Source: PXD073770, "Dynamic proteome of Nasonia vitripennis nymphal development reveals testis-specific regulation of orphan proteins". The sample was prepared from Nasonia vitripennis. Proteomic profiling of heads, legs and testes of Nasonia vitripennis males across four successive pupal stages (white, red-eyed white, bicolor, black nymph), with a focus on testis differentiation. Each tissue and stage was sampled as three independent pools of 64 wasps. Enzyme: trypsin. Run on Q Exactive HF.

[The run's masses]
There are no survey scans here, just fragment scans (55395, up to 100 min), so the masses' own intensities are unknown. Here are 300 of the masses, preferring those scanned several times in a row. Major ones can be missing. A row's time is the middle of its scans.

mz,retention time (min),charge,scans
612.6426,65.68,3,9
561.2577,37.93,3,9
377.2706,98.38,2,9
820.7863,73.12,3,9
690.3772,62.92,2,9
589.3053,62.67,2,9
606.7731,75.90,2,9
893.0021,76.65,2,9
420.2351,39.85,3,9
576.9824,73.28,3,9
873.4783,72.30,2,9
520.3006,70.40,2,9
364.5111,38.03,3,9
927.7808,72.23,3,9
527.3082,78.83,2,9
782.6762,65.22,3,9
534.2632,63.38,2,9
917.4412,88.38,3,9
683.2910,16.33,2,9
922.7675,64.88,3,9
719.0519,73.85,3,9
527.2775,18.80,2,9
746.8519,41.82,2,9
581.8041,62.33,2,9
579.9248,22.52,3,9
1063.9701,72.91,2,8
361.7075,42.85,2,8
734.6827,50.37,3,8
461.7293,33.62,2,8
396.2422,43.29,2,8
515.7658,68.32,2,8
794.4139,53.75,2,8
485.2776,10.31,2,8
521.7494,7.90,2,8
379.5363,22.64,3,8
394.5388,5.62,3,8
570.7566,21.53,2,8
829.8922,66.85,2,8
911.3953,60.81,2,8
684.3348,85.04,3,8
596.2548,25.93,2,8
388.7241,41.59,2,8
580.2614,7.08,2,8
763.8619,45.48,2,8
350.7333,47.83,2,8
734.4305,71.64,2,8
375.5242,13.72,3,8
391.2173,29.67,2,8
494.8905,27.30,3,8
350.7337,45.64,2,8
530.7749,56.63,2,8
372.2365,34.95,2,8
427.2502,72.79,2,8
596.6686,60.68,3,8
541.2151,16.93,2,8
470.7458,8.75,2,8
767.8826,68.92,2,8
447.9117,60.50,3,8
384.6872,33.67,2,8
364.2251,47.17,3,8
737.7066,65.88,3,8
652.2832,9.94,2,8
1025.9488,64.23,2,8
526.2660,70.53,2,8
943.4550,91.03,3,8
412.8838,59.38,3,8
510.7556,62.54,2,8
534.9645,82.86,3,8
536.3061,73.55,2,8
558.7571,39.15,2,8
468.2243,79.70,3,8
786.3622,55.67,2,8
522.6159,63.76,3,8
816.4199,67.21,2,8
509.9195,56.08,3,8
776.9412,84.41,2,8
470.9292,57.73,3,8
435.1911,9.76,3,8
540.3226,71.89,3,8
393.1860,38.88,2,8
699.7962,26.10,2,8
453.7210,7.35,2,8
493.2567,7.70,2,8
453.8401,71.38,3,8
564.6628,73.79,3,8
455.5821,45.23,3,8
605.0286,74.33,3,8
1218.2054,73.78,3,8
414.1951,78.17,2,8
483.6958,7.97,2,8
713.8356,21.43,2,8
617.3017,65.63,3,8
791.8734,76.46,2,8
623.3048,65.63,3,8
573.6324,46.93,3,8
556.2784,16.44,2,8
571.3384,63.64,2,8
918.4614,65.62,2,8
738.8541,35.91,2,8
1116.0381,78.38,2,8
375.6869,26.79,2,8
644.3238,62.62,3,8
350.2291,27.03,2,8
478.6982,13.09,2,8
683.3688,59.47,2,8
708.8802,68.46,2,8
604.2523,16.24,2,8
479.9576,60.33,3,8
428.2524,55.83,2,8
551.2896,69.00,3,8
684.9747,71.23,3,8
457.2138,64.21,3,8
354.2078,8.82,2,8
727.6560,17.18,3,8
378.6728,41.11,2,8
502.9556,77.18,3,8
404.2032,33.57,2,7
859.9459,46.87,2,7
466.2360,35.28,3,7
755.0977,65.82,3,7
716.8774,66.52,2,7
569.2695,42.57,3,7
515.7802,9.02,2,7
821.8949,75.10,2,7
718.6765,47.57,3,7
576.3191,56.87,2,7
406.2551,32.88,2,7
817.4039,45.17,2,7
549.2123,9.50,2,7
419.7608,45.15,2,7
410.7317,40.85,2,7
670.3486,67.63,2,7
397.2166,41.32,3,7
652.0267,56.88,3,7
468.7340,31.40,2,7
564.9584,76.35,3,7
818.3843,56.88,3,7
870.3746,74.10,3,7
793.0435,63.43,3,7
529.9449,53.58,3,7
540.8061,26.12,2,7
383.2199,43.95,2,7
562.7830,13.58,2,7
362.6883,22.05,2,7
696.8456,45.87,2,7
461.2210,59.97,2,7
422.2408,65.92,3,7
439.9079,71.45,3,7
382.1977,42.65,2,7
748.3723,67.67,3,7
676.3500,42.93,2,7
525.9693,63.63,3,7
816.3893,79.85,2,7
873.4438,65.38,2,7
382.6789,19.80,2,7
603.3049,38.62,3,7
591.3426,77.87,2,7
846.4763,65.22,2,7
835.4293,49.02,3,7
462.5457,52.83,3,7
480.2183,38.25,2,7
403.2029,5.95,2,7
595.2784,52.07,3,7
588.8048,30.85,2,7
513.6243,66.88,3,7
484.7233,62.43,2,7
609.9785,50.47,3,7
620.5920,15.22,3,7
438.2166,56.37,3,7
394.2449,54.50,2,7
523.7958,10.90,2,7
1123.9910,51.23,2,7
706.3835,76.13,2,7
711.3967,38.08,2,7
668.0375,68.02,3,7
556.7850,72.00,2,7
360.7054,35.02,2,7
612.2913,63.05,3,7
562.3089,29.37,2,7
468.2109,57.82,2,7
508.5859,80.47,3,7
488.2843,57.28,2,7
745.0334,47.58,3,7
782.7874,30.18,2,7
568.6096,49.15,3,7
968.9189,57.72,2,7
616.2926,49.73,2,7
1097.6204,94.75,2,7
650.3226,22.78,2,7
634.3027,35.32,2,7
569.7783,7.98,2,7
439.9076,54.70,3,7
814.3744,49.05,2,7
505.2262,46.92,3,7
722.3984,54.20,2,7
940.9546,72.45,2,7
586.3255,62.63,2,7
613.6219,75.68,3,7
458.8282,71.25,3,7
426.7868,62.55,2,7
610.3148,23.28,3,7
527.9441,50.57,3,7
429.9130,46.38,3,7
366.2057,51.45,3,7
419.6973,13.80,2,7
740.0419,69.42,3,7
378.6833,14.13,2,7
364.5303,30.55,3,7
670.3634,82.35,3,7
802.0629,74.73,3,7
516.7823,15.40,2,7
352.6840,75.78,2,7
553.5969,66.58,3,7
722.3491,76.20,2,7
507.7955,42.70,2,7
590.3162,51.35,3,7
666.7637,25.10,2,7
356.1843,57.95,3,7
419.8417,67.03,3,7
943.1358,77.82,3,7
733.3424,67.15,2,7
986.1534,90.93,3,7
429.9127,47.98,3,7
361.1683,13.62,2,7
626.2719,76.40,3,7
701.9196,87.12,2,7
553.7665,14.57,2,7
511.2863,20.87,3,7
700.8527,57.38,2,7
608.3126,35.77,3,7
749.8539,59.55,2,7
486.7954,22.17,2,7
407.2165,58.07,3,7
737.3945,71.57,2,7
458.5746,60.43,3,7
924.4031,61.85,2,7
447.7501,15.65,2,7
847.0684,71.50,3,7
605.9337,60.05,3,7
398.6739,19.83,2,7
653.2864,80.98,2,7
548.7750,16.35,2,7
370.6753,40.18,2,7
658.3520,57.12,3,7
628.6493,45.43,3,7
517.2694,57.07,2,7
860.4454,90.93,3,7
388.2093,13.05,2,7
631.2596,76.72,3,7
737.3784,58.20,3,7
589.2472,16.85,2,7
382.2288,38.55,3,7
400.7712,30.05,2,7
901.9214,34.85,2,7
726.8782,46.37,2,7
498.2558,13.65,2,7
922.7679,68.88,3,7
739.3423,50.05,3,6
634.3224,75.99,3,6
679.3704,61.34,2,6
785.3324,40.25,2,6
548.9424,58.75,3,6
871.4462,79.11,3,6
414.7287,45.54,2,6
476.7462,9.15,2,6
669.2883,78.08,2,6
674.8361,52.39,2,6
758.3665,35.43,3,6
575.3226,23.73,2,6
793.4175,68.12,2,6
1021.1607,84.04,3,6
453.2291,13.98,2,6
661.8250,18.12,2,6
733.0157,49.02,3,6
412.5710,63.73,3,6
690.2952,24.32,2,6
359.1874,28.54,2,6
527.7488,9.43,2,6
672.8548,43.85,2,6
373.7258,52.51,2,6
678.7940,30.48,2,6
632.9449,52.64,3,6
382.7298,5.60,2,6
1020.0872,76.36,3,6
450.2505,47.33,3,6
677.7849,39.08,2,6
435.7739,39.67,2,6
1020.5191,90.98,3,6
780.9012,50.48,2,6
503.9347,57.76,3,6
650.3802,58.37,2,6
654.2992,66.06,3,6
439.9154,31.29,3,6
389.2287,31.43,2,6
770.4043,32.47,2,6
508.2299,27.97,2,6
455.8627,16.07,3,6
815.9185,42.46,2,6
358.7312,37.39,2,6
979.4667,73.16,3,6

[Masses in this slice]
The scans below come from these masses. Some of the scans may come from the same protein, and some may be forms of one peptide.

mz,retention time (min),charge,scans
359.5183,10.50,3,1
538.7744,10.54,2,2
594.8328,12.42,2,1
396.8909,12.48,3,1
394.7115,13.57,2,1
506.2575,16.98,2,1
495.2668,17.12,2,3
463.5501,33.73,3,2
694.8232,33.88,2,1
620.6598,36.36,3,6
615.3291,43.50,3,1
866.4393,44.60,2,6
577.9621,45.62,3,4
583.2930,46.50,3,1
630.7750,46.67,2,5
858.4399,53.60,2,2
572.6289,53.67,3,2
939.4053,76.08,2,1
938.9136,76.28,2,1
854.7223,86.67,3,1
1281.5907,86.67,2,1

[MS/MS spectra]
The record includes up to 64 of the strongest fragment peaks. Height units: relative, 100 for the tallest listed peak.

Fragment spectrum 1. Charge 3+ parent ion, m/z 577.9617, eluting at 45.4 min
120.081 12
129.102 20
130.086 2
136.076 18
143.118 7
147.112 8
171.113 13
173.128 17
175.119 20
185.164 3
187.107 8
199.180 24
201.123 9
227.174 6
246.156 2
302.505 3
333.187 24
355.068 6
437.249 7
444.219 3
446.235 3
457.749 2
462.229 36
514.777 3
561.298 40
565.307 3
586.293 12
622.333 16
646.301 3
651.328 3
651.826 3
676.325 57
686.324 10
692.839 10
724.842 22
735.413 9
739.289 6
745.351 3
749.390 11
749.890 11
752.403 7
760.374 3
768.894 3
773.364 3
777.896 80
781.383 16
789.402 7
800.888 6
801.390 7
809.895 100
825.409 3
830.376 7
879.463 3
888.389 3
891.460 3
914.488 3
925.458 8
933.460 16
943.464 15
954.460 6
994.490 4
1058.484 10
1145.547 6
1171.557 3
Interpreted peaks: 143.12 a2; 171.11 b2; 173.13 SI-CO internal; 175.12 y1; 201.12 SI internal; 246.16 y2; 333.19 y3; 444.22 y4-H2O; 462.23 y4; 561.30 y5; 586.29 b11++; 651.33 y12++; 651.83 y12++ iso1; 676.33 y6; 692.84 y13-CH4SO++; 724.84 y13++; 735.41 b7-CH4SO; 749.39 y14-CH4SO++; 749.89 y14-CH4SO++ iso1; 777.90 y15-CH4SO++; 781.38 y14++; 789.40 y7; 800.89 y15-H2O++; 801.39 y15-NH3++; 809.90 y15++; 879.46 b9-CH4SO; 925.46 b9-H2O; 933.46 y9; 943.46 b9; 1145.55 y11
Match: IGIM(+15.99)RPDGSIDVESAR (confidence 99%)
Protein: Putative odorant binding protein 26 (OBP26, G8B1N1)

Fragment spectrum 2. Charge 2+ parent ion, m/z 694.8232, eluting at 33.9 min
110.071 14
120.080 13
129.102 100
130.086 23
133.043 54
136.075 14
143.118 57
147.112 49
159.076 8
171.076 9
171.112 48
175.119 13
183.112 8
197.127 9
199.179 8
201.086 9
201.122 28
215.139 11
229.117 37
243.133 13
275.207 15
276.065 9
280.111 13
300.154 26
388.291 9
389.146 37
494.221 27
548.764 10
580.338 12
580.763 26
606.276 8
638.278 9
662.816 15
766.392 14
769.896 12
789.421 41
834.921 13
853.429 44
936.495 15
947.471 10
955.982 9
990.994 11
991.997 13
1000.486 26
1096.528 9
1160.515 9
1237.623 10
Interpreted peaks: 120.08 immonium F; 129.10 y1-H2O; 130.09 y1-NH3; 133.04 immonium C(cam); 147.11 y1; 201.12 a2; 229.12 b2; 275.21 y2; 388.29 y3; 389.15 b3; 548.76 y9-CH4SO++; 580.76 y9++; 606.28 y10-CH4SO++; 638.28 y10++; 662.82 parent-CH4SO++; 766.39 y6; 789.42 y7-CH4SO; 853.43 y7; 936.50 y8-CH4SO; 1000.49 y8; 1096.53 y9-CH4SO; 1160.52 y9
Match: LDC(+57.02)FSAC(+57.02)M(+15.99)LKK (confidence 99%)
Protein: Putative odorant binding protein 26 (OBP26, G8B1N1)

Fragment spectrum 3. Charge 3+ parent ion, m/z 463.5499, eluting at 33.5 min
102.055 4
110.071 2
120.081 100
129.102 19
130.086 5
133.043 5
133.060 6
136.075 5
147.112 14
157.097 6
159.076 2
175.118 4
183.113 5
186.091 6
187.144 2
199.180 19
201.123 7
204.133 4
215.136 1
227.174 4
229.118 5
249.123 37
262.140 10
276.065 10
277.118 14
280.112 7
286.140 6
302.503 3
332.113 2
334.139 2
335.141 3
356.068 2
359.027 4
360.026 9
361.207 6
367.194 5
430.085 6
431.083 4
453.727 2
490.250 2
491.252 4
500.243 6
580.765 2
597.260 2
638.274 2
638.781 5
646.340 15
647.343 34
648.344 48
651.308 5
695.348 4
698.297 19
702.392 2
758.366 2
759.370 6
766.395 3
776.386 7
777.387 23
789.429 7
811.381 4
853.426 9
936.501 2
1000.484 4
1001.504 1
Same neutral mass as scan 2, in a different charge state and at about the same time. The peaks in common include that scan's b2, y1, y6, y7, y8, y9++ and y10++.
Interpreted peaks: 120.08 immonium F; 129.10 y1-H2O; 130.09 y1-NH3; 133.04 immonium C(cam); 147.11 y1; 201.12 a2; 229.12 b2; 580.77 y9++; 638.27 y10++; 695.35 y5; 702.39 y6-CH4SO; 766.40 y6; 789.43 y7-CH4SO; 853.43 y7; 936.50 y8-CH4SO; 1000.48 y8
Match: LDC(+57.02)FSAC(+57.02)M(+15.99)LKK (confidence 99%)
Protein: Putative odorant binding protein 26 (OBP26, G8B1N1)

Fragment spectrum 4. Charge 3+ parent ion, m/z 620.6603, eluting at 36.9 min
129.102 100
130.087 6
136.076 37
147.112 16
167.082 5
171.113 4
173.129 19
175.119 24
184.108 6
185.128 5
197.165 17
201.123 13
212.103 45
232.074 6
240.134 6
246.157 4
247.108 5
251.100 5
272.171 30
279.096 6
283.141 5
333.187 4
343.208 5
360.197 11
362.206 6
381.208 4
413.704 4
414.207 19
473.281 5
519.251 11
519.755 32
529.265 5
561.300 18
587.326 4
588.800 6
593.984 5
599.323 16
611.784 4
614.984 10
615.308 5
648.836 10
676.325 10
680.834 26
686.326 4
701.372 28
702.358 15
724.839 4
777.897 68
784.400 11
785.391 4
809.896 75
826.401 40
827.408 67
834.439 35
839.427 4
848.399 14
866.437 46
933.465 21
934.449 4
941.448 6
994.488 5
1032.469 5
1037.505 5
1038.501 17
Relative to scan 1, this peptide measures about 128.10 Da heavier. Recurring here: scan 1's y1, y2, y3, y5, y6, y9, y13++ and y15++.
Interpreted peaks: 175.12 y1; 246.16 y2; 333.19 y3; 561.30 y5; 599.32 parent-CH4SO+++; 614.98 parent-NH3+++; 676.33 y6; 724.84 y13++; 777.90 y15-CH4SO++; 809.90 y15++; 834.44 y16-CH4SO++; 866.44 y16++; 933.47 y9
Match: KIGIM(+15.99)RPDGSIDVESAR (confidence 99%)
Protein: Putative odorant binding protein 26 (OBP26, G8B1N1)

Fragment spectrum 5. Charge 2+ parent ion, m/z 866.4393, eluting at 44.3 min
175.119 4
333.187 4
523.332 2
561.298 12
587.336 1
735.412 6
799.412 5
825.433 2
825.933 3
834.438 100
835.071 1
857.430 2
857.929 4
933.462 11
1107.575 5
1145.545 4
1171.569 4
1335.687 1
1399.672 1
Same neutral mass as scan 1, in a different charge state. The peaks in common include that scan's y1, y3, y5, y9 and y11.
Interpreted peaks: 175.12 y1; 333.19 y3; 523.33 b5-CH4SO; 561.30 y5; 587.34 b5; 735.41 b7-CH4SO; 799.41 b7; 834.44 parent-CH4SO++; 857.43 parent-H2O++; 857.93 parent-NH3++; 933.46 y9; 1107.58 b11-CH4SO; 1145.55 y11; 1171.57 b11; 1335.69 b13-CH4SO
Match: IGIM(+15.99)RPDGSIDVESAR (confidence 90%)
Protein: Putative odorant binding protein 26 (OBP26, G8B1N1)

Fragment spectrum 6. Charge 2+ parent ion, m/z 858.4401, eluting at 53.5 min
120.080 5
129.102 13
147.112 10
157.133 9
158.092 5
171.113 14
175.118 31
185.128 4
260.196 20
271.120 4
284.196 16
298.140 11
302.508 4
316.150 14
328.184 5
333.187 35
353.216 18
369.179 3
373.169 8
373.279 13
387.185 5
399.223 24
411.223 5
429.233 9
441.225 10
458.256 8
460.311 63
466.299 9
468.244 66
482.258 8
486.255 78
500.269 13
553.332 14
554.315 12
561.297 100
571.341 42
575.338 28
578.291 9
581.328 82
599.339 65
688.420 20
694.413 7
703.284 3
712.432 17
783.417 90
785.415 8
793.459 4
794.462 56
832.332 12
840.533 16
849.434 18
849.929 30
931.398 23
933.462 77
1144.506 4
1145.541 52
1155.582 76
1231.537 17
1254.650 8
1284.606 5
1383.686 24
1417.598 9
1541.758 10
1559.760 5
Relative to scan 1, the neutral mass is about 16.00 Da lighter. Recurring here: scan 1's b2, y1, y3, y5, y9 and y11. Moved by the same mass, divided by the ion's charge: scan 1's b11++ to 578.29.
Interpreted peaks: 158.09 y1-NH3; 171.11 b2; 175.12 y1; 284.20 b3; 298.14 SID-H2O internal; 316.15 SID internal; 328.18 IDV internal; 333.19 y3; 373.17 DGSI internal; 387.19 VESA internal; 458.26 GIMR internal; 553.33 b5-H2O; 554.32 b5-NH3; 561.30 y5; 571.34 b5; 578.29 b11++; 783.42 b7; 849.43 parent-H2O++; 849.93 parent-NH3++; 933.46 y9; 1145.54 y11; 1155.58 b11; 1254.65 b12; 1284.61 y12-NH3; 1383.69 b13; 1541.76 b15
Match: IGIMRPDGSIDVESAR (confidence 99%)
Protein: Putative odorant binding protein 26 (OBP26, G8B1N1)

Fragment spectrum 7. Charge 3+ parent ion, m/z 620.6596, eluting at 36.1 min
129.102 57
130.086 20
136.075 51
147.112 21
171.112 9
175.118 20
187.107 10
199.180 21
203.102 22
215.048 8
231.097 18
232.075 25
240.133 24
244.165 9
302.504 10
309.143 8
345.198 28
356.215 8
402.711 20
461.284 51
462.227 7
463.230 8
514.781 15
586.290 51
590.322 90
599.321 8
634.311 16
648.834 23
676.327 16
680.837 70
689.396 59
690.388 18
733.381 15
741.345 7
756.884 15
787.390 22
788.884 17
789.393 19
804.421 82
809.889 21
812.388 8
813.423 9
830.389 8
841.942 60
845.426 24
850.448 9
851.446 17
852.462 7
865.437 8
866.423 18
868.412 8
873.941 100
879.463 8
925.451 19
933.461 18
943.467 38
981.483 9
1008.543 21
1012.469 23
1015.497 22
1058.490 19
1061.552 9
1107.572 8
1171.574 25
Interpreted peaks: none made
Match: none found

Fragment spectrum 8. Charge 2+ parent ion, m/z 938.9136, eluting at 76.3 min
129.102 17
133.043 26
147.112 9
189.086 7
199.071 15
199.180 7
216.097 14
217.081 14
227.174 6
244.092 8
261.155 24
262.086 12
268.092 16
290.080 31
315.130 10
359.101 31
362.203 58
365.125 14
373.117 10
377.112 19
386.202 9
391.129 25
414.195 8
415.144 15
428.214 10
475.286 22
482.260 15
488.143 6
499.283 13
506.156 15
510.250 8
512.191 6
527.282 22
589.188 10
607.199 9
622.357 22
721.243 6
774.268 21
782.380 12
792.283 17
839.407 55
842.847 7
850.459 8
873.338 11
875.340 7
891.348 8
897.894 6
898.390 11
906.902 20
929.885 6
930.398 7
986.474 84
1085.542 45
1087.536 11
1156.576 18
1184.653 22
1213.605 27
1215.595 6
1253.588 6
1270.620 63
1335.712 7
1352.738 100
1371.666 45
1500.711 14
Interpreted peaks: 129.10 y1-H2O; 133.04 immonium C(cam); 147.11 y1; 189.09 a2; 199.07 b2-H2O; 216.10 TN internal; 217.08 b2; 261.16 y2; 262.09 TC(+57.02) internal; 290.08 C(+57.02)E internal; 359.10 b3-H2O; 362.20 y3; 365.13 FGC(+57.02) internal; 373.12 TC(+57.02)E-H2O internal; 377.11 b3; 391.13 TC(+57.02)E internal; 475.29 y4; 488.14 b4-H2O; 506.16 b4; 512.19 FGC(+57.02)F internal; 589.19 b5-H2O; 607.20 b5; 622.36 y5; 721.24 b7; 774.27 b8-H2O; 782.38 y6; 792.28 b8; 839.41 y7; 873.34 b9-H2O; 891.35 b9; 930.40 parent-NH3++; 986.47 y8; 1085.54 y9; 1156.58 y10; 1213.61 y11; 1253.59 y12-NH3; 1270.62 y12; 1371.67 y13; 1500.71 y14
Match: DTC(+57.02)ETGGAVFGC(+57.02)FITNK (confidence 99%)
Protein: Putative odorant binding protein 26 (OBP26, G8B1N1)

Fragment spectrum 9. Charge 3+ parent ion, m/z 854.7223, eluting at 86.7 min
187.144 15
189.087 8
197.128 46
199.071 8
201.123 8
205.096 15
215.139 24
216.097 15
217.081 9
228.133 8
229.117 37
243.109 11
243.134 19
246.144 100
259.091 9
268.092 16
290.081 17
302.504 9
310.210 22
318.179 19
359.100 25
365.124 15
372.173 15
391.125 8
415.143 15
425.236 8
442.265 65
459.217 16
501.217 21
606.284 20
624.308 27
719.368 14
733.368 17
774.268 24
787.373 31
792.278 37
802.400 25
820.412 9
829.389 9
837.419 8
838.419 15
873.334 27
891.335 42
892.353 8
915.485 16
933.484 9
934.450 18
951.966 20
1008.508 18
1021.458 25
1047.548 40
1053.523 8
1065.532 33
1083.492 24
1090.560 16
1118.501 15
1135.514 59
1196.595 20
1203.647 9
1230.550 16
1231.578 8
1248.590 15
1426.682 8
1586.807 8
Relative to scan 8, the neutral mass is about 685.33 Da heavier. Recurring here: scan 8's b2 and b8. Shifted by that mass: scan 8's y3 to 1047.55 (y9 here).
Interpreted peaks: 189.09 a2; 199.07 b2-H2O; 216.10 TGG internal; 217.08 b2; 228.13 y2-H2O; 229.12 y2-NH3; 246.14 y2; 310.21 PVL internal; 318.18 AVF internal; 359.10 b3-H2O; 365.12 FGC(+57.02) internal; 391.13 TC(+57.02)E internal; 425.24 y4-NH3; 442.27 y4; 459.22 TNKD internal; 774.27 b8-H2O; 792.28 b8; 873.33 b9-H2O; 1047.55 y9
Match: DTC(+57.02)ETGGAVFGC(+57.02)FITNKDFPVLN (confidence 90%)
Protein: Putative odorant binding protein 26 (OBP26, G8B1N1)

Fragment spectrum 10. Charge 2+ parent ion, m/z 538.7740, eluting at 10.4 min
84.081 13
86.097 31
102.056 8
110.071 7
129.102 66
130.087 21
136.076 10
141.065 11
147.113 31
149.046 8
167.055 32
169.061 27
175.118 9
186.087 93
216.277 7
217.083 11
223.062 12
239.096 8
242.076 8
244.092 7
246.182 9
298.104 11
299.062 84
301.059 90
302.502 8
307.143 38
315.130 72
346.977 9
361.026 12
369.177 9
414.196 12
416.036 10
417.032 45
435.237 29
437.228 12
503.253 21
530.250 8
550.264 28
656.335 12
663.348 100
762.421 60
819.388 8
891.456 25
Interpreted peaks: 84.08 immonium K-NH3; 86.10 immonium L/I; 102.06 immonium E; 129.10 y1-H2O; 130.09 y1-NH3; 147.11 y1; 169.06 b2-NH3; 186.09 b2; 244.09 NE internal; 298.10 b3-NH3; 307.14 y2; 315.13 b3; 414.20 b4; 435.24 y3; 437.23 y7-H2O++; 503.25 y8++; 550.26 y4; 663.35 y5; 762.42 y6; 891.46 y7
Match: ANEVIDKC(+57.02)K (confidence 99%)
Protein: Putative odorant binding protein 26 (OBP26, G8B1N1)

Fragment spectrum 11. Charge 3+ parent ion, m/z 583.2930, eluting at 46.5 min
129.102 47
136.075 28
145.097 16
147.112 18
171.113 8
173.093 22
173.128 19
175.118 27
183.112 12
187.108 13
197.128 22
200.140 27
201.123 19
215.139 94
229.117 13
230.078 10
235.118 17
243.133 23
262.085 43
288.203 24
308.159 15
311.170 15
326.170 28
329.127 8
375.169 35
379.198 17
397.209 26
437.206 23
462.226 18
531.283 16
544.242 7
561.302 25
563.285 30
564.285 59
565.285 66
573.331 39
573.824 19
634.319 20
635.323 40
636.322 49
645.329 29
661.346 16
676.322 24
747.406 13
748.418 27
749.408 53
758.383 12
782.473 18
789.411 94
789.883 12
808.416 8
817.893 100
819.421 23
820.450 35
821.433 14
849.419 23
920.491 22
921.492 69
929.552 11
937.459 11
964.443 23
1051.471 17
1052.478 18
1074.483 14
Interpreted peaks: 171.11 b2; 175.12 y1; 462.23 y4; 561.30 y5; 676.32 y6; 789.41 y7; 817.89 y15++
Match: IGIM(+31.99)RPDGSIDVESAR (confidence 35%)
Protein: Putative odorant binding protein 26 (OBP26, G8B1N1), if the peptide is right

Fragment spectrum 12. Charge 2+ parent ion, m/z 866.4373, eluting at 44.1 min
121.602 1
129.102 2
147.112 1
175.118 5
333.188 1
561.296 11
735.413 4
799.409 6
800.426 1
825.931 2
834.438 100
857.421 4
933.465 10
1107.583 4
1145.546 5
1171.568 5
Same neutral mass as scan 1, at another charge. Shared peaks include scan 1's y1, y3, y5, y9 and y11.
Interpreted peaks: 175.12 y1; 333.19 y3; 561.30 y5; 735.41 b7-CH4SO; 799.41 b7; 834.44 parent-CH4SO++; 857.42 parent-H2O++; 933.47 y9; 1145.55 y11; 1171.57 b11
Match: IGIM(+15.99)RPDGSIDVESAR (confidence 90%)
Protein: Putative odorant binding protein 26 (OBP26, G8B1N1)

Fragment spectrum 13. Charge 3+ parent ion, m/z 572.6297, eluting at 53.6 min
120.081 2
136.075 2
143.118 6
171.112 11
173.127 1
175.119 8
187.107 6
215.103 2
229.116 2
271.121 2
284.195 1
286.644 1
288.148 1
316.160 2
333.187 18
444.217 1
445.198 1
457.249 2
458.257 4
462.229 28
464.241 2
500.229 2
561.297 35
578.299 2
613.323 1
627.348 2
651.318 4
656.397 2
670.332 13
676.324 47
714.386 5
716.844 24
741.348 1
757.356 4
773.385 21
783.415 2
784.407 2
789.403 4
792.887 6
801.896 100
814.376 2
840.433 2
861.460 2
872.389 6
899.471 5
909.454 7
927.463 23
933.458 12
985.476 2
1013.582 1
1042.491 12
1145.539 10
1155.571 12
Same neutral mass as scan 6, at another charge and at about the same time. Shared peaks include that scan's b7, b11, b11++, y1, y3, y5, y9 and y11.
Interpreted peaks: 143.12 a2; 171.11 b2; 175.12 y1; 187.11 DV-CO internal; 215.10 DV internal; 229.12 ID internal; 284.20 b3; 288.15 MR internal; 316.16 y3-NH3; 333.19 y3; 444.22 y4-H2O; 445.20 y4-NH3; 462.23 y4; 464.24 b9++; 500.23 MRPD internal; 561.30 y5; 578.30 b11++; 651.32 y12++; 676.32 y6; 716.84 y13++; 773.39 y14++; 783.42 b7; 789.40 y7; 792.89 y15-H2O++; 801.90 y15++; 840.43 b8; 899.47 a9; 909.45 b9-H2O; 927.46 b9; 933.46 y9; 1145.54 y11; 1155.57 b11
Match: IGIMRPDGSIDVESAR (confidence 99%)
Protein: Putative odorant binding protein 26 (OBP26, G8B1N1)

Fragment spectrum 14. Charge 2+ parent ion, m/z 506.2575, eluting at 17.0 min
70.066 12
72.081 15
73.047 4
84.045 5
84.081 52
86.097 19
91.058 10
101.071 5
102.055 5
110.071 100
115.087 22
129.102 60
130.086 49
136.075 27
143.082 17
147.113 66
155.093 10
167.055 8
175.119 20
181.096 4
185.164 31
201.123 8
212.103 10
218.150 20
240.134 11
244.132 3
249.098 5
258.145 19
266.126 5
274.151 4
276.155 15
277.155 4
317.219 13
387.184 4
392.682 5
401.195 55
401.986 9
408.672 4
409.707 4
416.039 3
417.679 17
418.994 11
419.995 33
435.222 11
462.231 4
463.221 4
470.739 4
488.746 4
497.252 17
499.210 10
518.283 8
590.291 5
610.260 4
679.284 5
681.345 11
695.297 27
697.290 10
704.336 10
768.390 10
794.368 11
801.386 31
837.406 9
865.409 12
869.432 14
Interpreted peaks: 72.08 immonium V; 84.08 immonium K-NH3; 115.09 a2; 129.10 y1-H2O; 130.09 y1-NH3; 143.08 b2; 147.11 y1; 201.12 y2-NH3; 218.15 y2; 244.13 b3; 277.16 y5++; 317.22 y3; 435.22 y8++; 462.23 y9-NH3++; 470.74 y9++; 497.25 parent-H2O++; 695.30 b7; 768.39 y7; 794.37 b8; 837.41 a9; 865.41 b9; 869.43 y8
Match: AATTNVDVAK with a sodium ion in place of a proton (+21.982 Da) (unlocalised) (confidence 90%)
Protein: Putative odorant binding protein 26 (OBP26, G8B1N1)

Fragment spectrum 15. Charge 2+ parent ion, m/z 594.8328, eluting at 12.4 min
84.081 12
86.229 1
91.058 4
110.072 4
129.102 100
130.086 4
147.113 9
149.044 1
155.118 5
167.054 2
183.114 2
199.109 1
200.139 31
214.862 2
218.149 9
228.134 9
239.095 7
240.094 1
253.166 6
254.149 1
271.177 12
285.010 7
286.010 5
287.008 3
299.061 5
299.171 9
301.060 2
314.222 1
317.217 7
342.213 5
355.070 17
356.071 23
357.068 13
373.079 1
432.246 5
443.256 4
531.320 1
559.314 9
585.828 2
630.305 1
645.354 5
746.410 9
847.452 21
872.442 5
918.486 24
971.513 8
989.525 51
Against scan 14, the neutral mass is about 177.15 Da heavier. Shared peaks include that scan's y1, y2 and y3. Shifted by that mass, divided by the ion's charge: that scan's b7 to 872.44 (b9 here), b8 to 971.51 (b10 here), y9++ to 559.31 (y11++ here).
Interpreted peaks: 84.08 immonium K-NH3; 129.10 y1-H2O; 130.09 y1-NH3; 147.11 y1; 183.11 b2-NH3; 200.14 b2; 218.15 y2; 253.17 b3-H2O; 254.15 b3-NH3; 271.18 b3; 317.22 y3; 342.21 b4; 432.25 y4; 443.26 b5; 559.31 y11++; 585.83 parent-H2O++; 645.35 y6; 746.41 y7; 847.45 y8; 872.44 b9; 918.49 y9; 971.51 b10; 989.53 y10
Match: AKAATTNVDVAK (confidence 99%)
Protein: Putative odorant binding protein 26 (OBP26, G8B1N1)

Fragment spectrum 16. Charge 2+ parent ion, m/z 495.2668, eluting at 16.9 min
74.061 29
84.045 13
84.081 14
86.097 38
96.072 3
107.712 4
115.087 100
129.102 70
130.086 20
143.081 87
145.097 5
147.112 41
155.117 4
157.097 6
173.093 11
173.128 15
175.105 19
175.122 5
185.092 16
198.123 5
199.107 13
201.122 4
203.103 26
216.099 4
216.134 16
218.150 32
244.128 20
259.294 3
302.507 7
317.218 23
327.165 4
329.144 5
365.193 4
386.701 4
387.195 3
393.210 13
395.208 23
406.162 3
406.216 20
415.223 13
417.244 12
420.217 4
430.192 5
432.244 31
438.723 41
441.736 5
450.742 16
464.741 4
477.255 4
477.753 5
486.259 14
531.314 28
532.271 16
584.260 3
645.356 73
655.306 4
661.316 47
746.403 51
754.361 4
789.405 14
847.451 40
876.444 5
Relative to scan 14, this peptide measures about 21.98 Da lighter. Recurring here: scan 14's b2, b3, y1, y2 and y3. Shifted by that mass: scan 14's y7 to 746.40, y8 to 847.45.
Interpreted peaks: 74.06 immonium T; 84.08 immonium K-NH3; 115.09 a2; 129.10 y1-H2O; 130.09 y1-NH3; 143.08 b2; 145.10 AT-CO internal; 147.11 y1; 173.09 AT internal; 185.09 TT-H2O internal; 201.12 y2-NH3; 203.10 TT internal; 216.10 TN internal; 216.13 a3; 218.15 y2; 244.13 b3; 317.22 y3; 327.17 b4-H2O; 329.14 NVD internal; 365.19 y7-NH3++; 430.19 TNVD internal; 432.24 y4; 450.74 y9-H2O++; 486.26 parent-H2O++; 531.31 y5; 645.36 y6; 655.31 b7-H2O; 746.40 y7; 847.45 y8
Match: AATTNVDVAK (confidence 99%)
Protein: Putative odorant binding protein 26 (OBP26, G8B1N1)

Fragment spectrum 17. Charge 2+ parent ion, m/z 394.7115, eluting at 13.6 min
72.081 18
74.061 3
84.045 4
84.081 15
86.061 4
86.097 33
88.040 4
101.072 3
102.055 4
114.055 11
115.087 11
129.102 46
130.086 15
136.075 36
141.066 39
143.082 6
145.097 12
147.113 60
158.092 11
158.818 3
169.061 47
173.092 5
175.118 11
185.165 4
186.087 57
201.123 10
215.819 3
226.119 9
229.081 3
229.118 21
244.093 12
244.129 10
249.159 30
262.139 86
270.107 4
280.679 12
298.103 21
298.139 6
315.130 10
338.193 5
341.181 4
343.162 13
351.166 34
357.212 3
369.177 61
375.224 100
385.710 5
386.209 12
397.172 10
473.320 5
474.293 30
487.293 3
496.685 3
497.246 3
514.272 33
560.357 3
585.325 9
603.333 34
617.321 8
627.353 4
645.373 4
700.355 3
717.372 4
Relative to scan 10, this peptide measures about 288.12 Da lighter. Shared peaks include that scan's b2, b3 and y1. Moved by the same mass: scan 10's y4 to 262.14 (y2 here), y5 to 375.22 (y3 here), y6 to 474.29 (y4 here), y7 to 603.33 (y5 here).
Interpreted peaks: 72.08 immonium V; 84.05 immonium E-H2O; 84.08 immonium K-NH3; 86.10 immonium L/I; 88.04 immonium D; 102.06 immonium E; 129.10 y1-H2O; 130.09 y1-NH3; 147.11 y1; 158.09 a2; 169.06 b2-NH3; 186.09 b2; 201.12 EV-CO internal; 229.12 EV internal; 244.09 NE internal; 244.13 y2-H2O; 262.14 y2; 298.10 b3-NH3; 315.13 b3; 343.16 NEV internal; 357.21 y3-H2O; 375.22 y3; 385.71 parent-H2O++; 397.17 b4-NH3; 474.29 y4; 585.33 y5-H2O; 603.33 y5; 700.36 y6-NH3; 717.37 y6
Match: ANEVIDK (confidence 99%)
Protein: Putative odorant binding protein 26 (OBP26, G8B1N1)

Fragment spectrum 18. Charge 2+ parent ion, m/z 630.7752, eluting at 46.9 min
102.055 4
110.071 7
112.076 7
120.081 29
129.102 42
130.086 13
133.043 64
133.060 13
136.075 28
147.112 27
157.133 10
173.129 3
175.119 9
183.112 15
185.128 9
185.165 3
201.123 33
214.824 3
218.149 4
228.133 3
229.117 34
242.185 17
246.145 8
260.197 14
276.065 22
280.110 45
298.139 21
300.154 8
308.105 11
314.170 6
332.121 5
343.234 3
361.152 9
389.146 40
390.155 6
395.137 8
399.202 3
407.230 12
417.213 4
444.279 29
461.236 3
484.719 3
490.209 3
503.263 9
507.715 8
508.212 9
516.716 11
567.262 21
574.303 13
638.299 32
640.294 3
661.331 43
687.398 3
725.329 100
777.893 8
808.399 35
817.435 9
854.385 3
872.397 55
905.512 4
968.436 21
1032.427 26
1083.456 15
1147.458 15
Relative to scan 3, this peptide measures about 128.09 Da lighter. The peaks in common include scan 3's b2 and y1. Moved by the same mass, divided by the ion's charge: scan 3's y5 to 567.26 (y4 here), y6 to 638.30 (y5 here), y7 to 725.33 (y6 here), y8 to 872.40 (y7 here), y9++ to 516.72 (y8++ here).
Interpreted peaks: 120.08 immonium F; 129.10 y1-H2O; 130.09 y1-NH3; 133.04 immonium C(cam); 147.11 y1; 201.12 a2; 229.12 b2; 242.19 y2-H2O; 260.20 y2; 276.07 DC(+57.02) internal; 280.11 C(+57.02)F-CO internal; 308.11 C(+57.02)F internal; 343.23 y3-CH4SO; 361.15 a3; 389.15 b3; 395.14 C(+57.02)FS internal; 407.23 y3; 484.72 y8-CH4SO++; 503.26 y4-CH4SO; 507.72 y8-H2O++; 508.21 y8-H2O++ iso1; 516.72 y8++; 567.26 y4; 574.30 y5-CH4SO; 638.30 y5; 661.33 y6-CH4SO; 725.33 y6; 808.40 y7-CH4SO; 854.39 y7-H2O; 872.40 y7; 968.44 y8-CH4SO; 1032.43 y8; 1083.46 y9-CH4SO; 1147.46 y9
Match: LDC(+57.02)FSAC(+57.02)M(+15.99)LK (confidence 99%)
Protein: Putative odorant binding protein 26 (OBP26, G8B1N1)
Apparently also in the isolation window: LAEFIKDPSIK (2+), giving 185.13 b2; 314.17 b3; 444.28 y4; 461.24 b4; 687.40 y6

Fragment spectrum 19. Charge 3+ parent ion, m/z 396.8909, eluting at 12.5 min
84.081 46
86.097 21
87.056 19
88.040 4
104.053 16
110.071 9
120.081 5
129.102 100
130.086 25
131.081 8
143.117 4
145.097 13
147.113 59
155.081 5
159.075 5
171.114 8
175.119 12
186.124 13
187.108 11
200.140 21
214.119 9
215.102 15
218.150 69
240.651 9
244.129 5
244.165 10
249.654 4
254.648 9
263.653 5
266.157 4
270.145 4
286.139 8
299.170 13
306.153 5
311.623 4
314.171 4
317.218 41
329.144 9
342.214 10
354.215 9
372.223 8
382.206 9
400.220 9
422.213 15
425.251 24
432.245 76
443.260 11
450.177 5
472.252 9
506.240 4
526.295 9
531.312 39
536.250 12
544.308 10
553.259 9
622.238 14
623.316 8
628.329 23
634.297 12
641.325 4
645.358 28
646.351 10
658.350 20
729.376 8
Same neutral mass as scan 15, at another charge and at about the same time. The peaks in common include scan 15's b2, b4, b5, y1, y2, y3, y4 and y6.
Interpreted peaks: 84.08 immonium K-NH3; 87.06 immonium N; 88.04 immonium D; 129.10 y1-H2O; 130.09 y1-NH3; 143.12 VA-CO internal; 147.11 y1; 171.11 VA internal; 186.12 NV-CO internal; 187.11 VD-CO internal; 200.14 b2; 214.12 NV internal; 215.10 VD internal; 218.15 y2; 244.13 AAT internal; 263.65 b6-H2O++; 266.16 y5++; 286.14 DVA internal; 314.17 VDV internal; 317.22 y3; 329.14 NVD internal; 342.21 b4; 372.22 KAAT internal; 425.25 b5-H2O; 432.25 y4; 443.26 b5; 526.30 b6-H2O; 531.31 y5; 544.31 b6; 628.33 y6-NH3; 641.33 b7-NH3; 645.36 y6; 658.35 b7; 729.38 y7-NH3
Match: AKAATTNVDVAK (confidence 99%)
Protein: Putative odorant binding protein 26 (OBP26, G8B1N1)

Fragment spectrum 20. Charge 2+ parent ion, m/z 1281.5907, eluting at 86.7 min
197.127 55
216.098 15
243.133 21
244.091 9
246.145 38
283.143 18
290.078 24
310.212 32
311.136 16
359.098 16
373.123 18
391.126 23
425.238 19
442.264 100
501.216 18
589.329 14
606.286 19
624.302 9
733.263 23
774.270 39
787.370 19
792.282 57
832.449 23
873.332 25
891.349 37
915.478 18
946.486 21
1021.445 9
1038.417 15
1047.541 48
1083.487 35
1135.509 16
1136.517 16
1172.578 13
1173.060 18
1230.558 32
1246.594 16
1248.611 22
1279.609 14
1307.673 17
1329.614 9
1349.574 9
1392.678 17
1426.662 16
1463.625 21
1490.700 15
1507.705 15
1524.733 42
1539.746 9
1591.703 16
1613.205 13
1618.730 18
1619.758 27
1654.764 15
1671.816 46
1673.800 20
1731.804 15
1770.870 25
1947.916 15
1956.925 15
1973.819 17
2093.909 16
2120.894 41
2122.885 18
Same neutral mass as scan 9, in a different charge state and at about the same time. Shared peaks include scan 9's b8, y2, y4 and y9.
Interpreted peaks: 197.13 PV internal; 216.10 TN internal; 246.15 y2; 290.08 C(+57.02)E internal; 310.21 PVL internal; 359.10 b3-H2O; 391.13 TC(+57.02)E internal; 425.24 y4-NH3; 442.26 y4; 589.33 y5; 774.27 b8-H2O; 792.28 b8; 832.45 y7; 873.33 b9-H2O; 891.35 b9; 946.49 y8; 1038.42 b10; 1047.54 y9; 1307.67 y11; 1507.71 y13-NH3; 1524.73 y13; 1654.76 y14-NH3; 1671.82 y14; 1770.87 y15; 1973.82 b18; 2120.89 b19
Match: DTC(+57.02)ETGGAVFGC(+57.02)FITNKDFPVLN (confidence 90%)
Protein: Putative odorant binding protein 26 (OBP26, G8B1N1)

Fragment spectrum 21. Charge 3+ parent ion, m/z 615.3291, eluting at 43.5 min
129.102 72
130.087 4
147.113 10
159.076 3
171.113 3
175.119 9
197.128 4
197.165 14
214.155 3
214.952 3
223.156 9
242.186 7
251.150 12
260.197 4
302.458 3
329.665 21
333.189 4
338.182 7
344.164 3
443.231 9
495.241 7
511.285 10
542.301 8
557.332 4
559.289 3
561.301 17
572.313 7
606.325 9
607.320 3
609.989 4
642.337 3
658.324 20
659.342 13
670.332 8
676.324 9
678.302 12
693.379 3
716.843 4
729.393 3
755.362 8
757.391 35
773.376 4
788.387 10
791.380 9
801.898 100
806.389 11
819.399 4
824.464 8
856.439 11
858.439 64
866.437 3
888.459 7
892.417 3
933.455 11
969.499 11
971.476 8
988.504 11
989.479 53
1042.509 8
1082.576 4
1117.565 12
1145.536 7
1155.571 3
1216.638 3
Relative to scan 4, the neutral mass is about 15.99 Da lighter. Shared peaks include that scan's y1, y3, y5, y6 and y9. Moved by the same mass, divided by the ion's charge: that scan's y13++ to 716.84, y15++ to 801.90, y16++ to 858.44.
Interpreted peaks: 175.12 y1; 242.19 b2; 329.67 y6-H2O++; 333.19 y3; 561.30 y5; 642.34 b12++; 658.32 y6-H2O; 676.32 y6; 716.84 y13++; 773.38 y14++; 801.90 y15++; 858.44 y16++; 933.46 y9; 1145.54 y11
Match: KIGIMRPDGSIDVESAR (confidence 99%)
Protein: Putative odorant binding protein 26 (OBP26, G8B1N1)
Apparently also in the isolation window: KGEPVM(+15.99)VVPTISDEEAK (3+), giving 147.11 y1; 511.29 b5; 757.39 b7; 791.38 y7; 892.42 y8; 989.48 y9

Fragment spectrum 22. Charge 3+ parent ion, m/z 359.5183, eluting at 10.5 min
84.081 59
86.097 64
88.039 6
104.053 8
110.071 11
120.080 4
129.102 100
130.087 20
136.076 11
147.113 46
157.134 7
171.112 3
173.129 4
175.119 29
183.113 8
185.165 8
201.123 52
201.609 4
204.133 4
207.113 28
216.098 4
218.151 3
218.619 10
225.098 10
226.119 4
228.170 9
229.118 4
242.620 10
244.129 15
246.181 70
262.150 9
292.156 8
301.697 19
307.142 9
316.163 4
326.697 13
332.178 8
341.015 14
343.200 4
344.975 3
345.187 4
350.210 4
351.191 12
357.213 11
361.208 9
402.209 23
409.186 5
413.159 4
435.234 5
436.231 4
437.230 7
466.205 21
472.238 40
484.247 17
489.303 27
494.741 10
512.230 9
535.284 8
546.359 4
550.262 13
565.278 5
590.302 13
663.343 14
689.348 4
Same neutral mass as scan 10, in a different charge state and at about the same time. The peaks in common include that scan's y1, y2, y3, y4 and y5.
Interpreted peaks: 84.08 immonium K-NH3; 86.10 immonium L/I; 88.04 immonium D; 129.10 y1-H2O; 130.09 y1-NH3; 147.11 y1; 307.14 y2; 332.18 y5++; 357.21 IDK internal; 435.23 y3; 437.23 y7-H2O++; 494.74 y8-NH3++; 550.26 y4; 663.34 y5
Match: ANEVIDKC(+57.02)K (confidence 99%)
Protein: Putative odorant binding protein 26 (OBP26, G8B1N1)

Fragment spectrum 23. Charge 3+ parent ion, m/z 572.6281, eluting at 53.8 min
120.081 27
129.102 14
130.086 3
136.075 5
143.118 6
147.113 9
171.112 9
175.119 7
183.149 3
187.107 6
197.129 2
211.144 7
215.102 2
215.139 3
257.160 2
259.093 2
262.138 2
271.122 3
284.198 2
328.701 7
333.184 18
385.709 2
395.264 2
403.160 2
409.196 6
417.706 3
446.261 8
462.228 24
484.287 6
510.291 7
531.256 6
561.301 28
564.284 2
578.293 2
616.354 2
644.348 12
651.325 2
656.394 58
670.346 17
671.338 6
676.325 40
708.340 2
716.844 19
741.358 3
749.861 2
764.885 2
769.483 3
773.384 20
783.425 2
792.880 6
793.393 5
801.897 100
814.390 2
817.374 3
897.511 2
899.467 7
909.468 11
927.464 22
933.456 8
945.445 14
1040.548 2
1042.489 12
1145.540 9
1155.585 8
The same neutral mass as scan 6, in a different charge state and at about the same time. Recurring here: scan 6's b7, b11, b11++, y1, y3, y5, y9 and y11.
Interpreted peaks: 143.12 a2; 171.11 b2; 175.12 y1; 187.11 DV-CO internal; 215.10 DV internal; 284.20 b3; 333.18 y3; 462.23 y4; 561.30 y5; 578.29 b11++; 651.33 y12++; 676.33 y6; 708.34 y13-NH3++; 716.84 y13++; 764.89 y14-NH3++; 773.38 y14++; 783.43 b7; 792.88 y15-H2O++; 793.39 y15-NH3++; 801.90 y15++; 909.47 b9-H2O; 927.46 b9; 933.46 y9; 1040.55 b10; 1145.54 y11; 1155.59 b11
Match: IGIMRPDGSIDVESAR (confidence 99%)
Protein: Putative odorant binding protein 26 (OBP26, G8B1N1)
Apparently also in the isolation window: KQGGLGEM(+15.99)QIPLLADK (3+), giving 147.11 y1; 257.16 b2; 262.14 y2; 446.26 y4; 484.29 b5; 656.39 y6; 670.35 b7; 769.48 y7; 945.45 b9

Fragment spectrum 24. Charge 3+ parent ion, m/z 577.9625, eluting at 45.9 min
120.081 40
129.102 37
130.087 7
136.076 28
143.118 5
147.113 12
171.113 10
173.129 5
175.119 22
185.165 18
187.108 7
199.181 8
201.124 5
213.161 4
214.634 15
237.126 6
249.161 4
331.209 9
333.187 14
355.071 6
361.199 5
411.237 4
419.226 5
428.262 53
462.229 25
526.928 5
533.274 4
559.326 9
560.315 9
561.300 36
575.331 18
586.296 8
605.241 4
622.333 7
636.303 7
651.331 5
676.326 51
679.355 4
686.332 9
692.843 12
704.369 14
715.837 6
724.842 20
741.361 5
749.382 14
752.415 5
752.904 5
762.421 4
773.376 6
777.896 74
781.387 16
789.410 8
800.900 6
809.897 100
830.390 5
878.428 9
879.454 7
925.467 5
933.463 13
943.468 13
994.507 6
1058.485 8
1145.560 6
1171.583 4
The same neutral mass as scan 5, at another charge, but 2 min later. Recurring here: scan 5's b11, y1, y3, y5 and y9.
Interpreted peaks: 143.12 a2; 171.11 b2; 173.13 SI-CO internal; 175.12 y1; 201.12 SI internal; 333.19 y3; 462.23 y4; 561.30 y5; 586.30 b11++; 651.33 y12++; 676.33 y6; 692.84 y13-CH4SO++; 715.84 y13-H2O++; 724.84 y13++; 749.38 y14-CH4SO++; 777.90 y15-CH4SO++; 781.39 y14++; 789.41 y7; 800.90 y15-H2O++; 809.90 y15++; 933.46 y9; 943.47 b9; 1171.58 b11
Match: IGIM(+15.99)RPDGSIDVESAR (confidence 99%)
Protein: Putative odorant binding protein 26 (OBP26, G8B1N1)

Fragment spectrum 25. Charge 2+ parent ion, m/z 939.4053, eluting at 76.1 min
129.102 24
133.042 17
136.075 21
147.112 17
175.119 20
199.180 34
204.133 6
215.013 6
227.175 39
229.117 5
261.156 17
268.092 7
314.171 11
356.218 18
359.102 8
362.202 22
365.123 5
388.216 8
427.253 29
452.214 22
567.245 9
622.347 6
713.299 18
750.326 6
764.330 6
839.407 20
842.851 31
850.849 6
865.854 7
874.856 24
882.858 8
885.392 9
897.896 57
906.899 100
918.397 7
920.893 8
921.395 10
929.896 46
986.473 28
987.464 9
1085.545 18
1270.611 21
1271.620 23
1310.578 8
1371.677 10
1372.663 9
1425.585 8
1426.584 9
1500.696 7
Interpreted peaks: 129.10 y1-H2O; 133.04 immonium C(cam); 147.11 y1; 261.16 y2; 359.10 b3-H2O; 362.20 y3; 622.35 y5; 839.41 y7; 929.90 parent-H2O++; 986.47 y8; 1085.55 y9; 1270.61 y12; 1271.62 y12 iso1; 1371.68 y13; 1500.70 y14
Match: DTC(+57.02)ETGGAVFGC(+57.02)FITNK at M+1 (confidence 90%)
Protein: Putative odorant binding protein 26 (OBP26, G8B1N1)

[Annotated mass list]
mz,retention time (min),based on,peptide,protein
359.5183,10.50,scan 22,ANEVIDKC(+57.02)K,OBP26
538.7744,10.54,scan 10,ANEVIDKC(+57.02)K,OBP26
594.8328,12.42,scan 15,AKAATTNVDVAK,OBP26
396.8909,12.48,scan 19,AKAATTNVDVAK,OBP26
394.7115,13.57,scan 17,ANEVIDK,OBP26
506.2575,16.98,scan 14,AATTNVDVAK with a sodium ion in place of a proton (+21.982 Da); the site is not settled,OBP26
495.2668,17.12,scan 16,AATTNVDVAK,OBP26
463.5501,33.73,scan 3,LDC(+57.02)FSAC(+57.02)M(+15.99)LKK,OBP26
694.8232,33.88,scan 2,LDC(+57.02)FSAC(+57.02)M(+15.99)LKK,OBP26
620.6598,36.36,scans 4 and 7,KIGIM(+15.99)RPDGSIDVESAR,OBP26
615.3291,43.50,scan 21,KIGIMRPDGSIDVESAR,OBP26
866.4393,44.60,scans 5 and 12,IGIM(+15.99)RPDGSIDVESAR,OBP26
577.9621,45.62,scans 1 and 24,IGIM(+15.99)RPDGSIDVESAR,OBP26
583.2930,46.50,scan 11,IGIM(+31.99)RPDGSIDVESAR (only a guess),"OBP26, if the peptide is right"
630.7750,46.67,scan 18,LDC(+57.02)FSAC(+57.02)M(+15.99)LK,OBP26
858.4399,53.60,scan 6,IGIMRPDGSIDVESAR,OBP26
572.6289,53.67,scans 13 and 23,IGIMRPDGSIDVESAR,OBP26
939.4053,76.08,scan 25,DTC(+57.02)ETGGAVFGC(+57.02)FITNK at M+1,OBP26
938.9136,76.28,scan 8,DTC(+57.02)ETGGAVFGC(+57.02)FITNK,OBP26
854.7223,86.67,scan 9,DTC(+57.02)ETGGAVFGC(+57.02)FITNKDFPVLN,OBP26
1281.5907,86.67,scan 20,DTC(+57.02)ETGGAVFGC(+57.02)FITNKDFPVLN,OBP26

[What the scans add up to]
- Scans 1, 2, 3, 4, 5, 6, 8, 9, 10, 12, 13, 14, 15, 16, 17, 18, 19, 20, 21, 22, 23, 24 and 25: 10 peptides of Putative odorant binding protein 26 (OBP26, G8B1N1). These scans cover residues 61-108 and 114-136 of its 136 residues. Scan 11 may belong here too.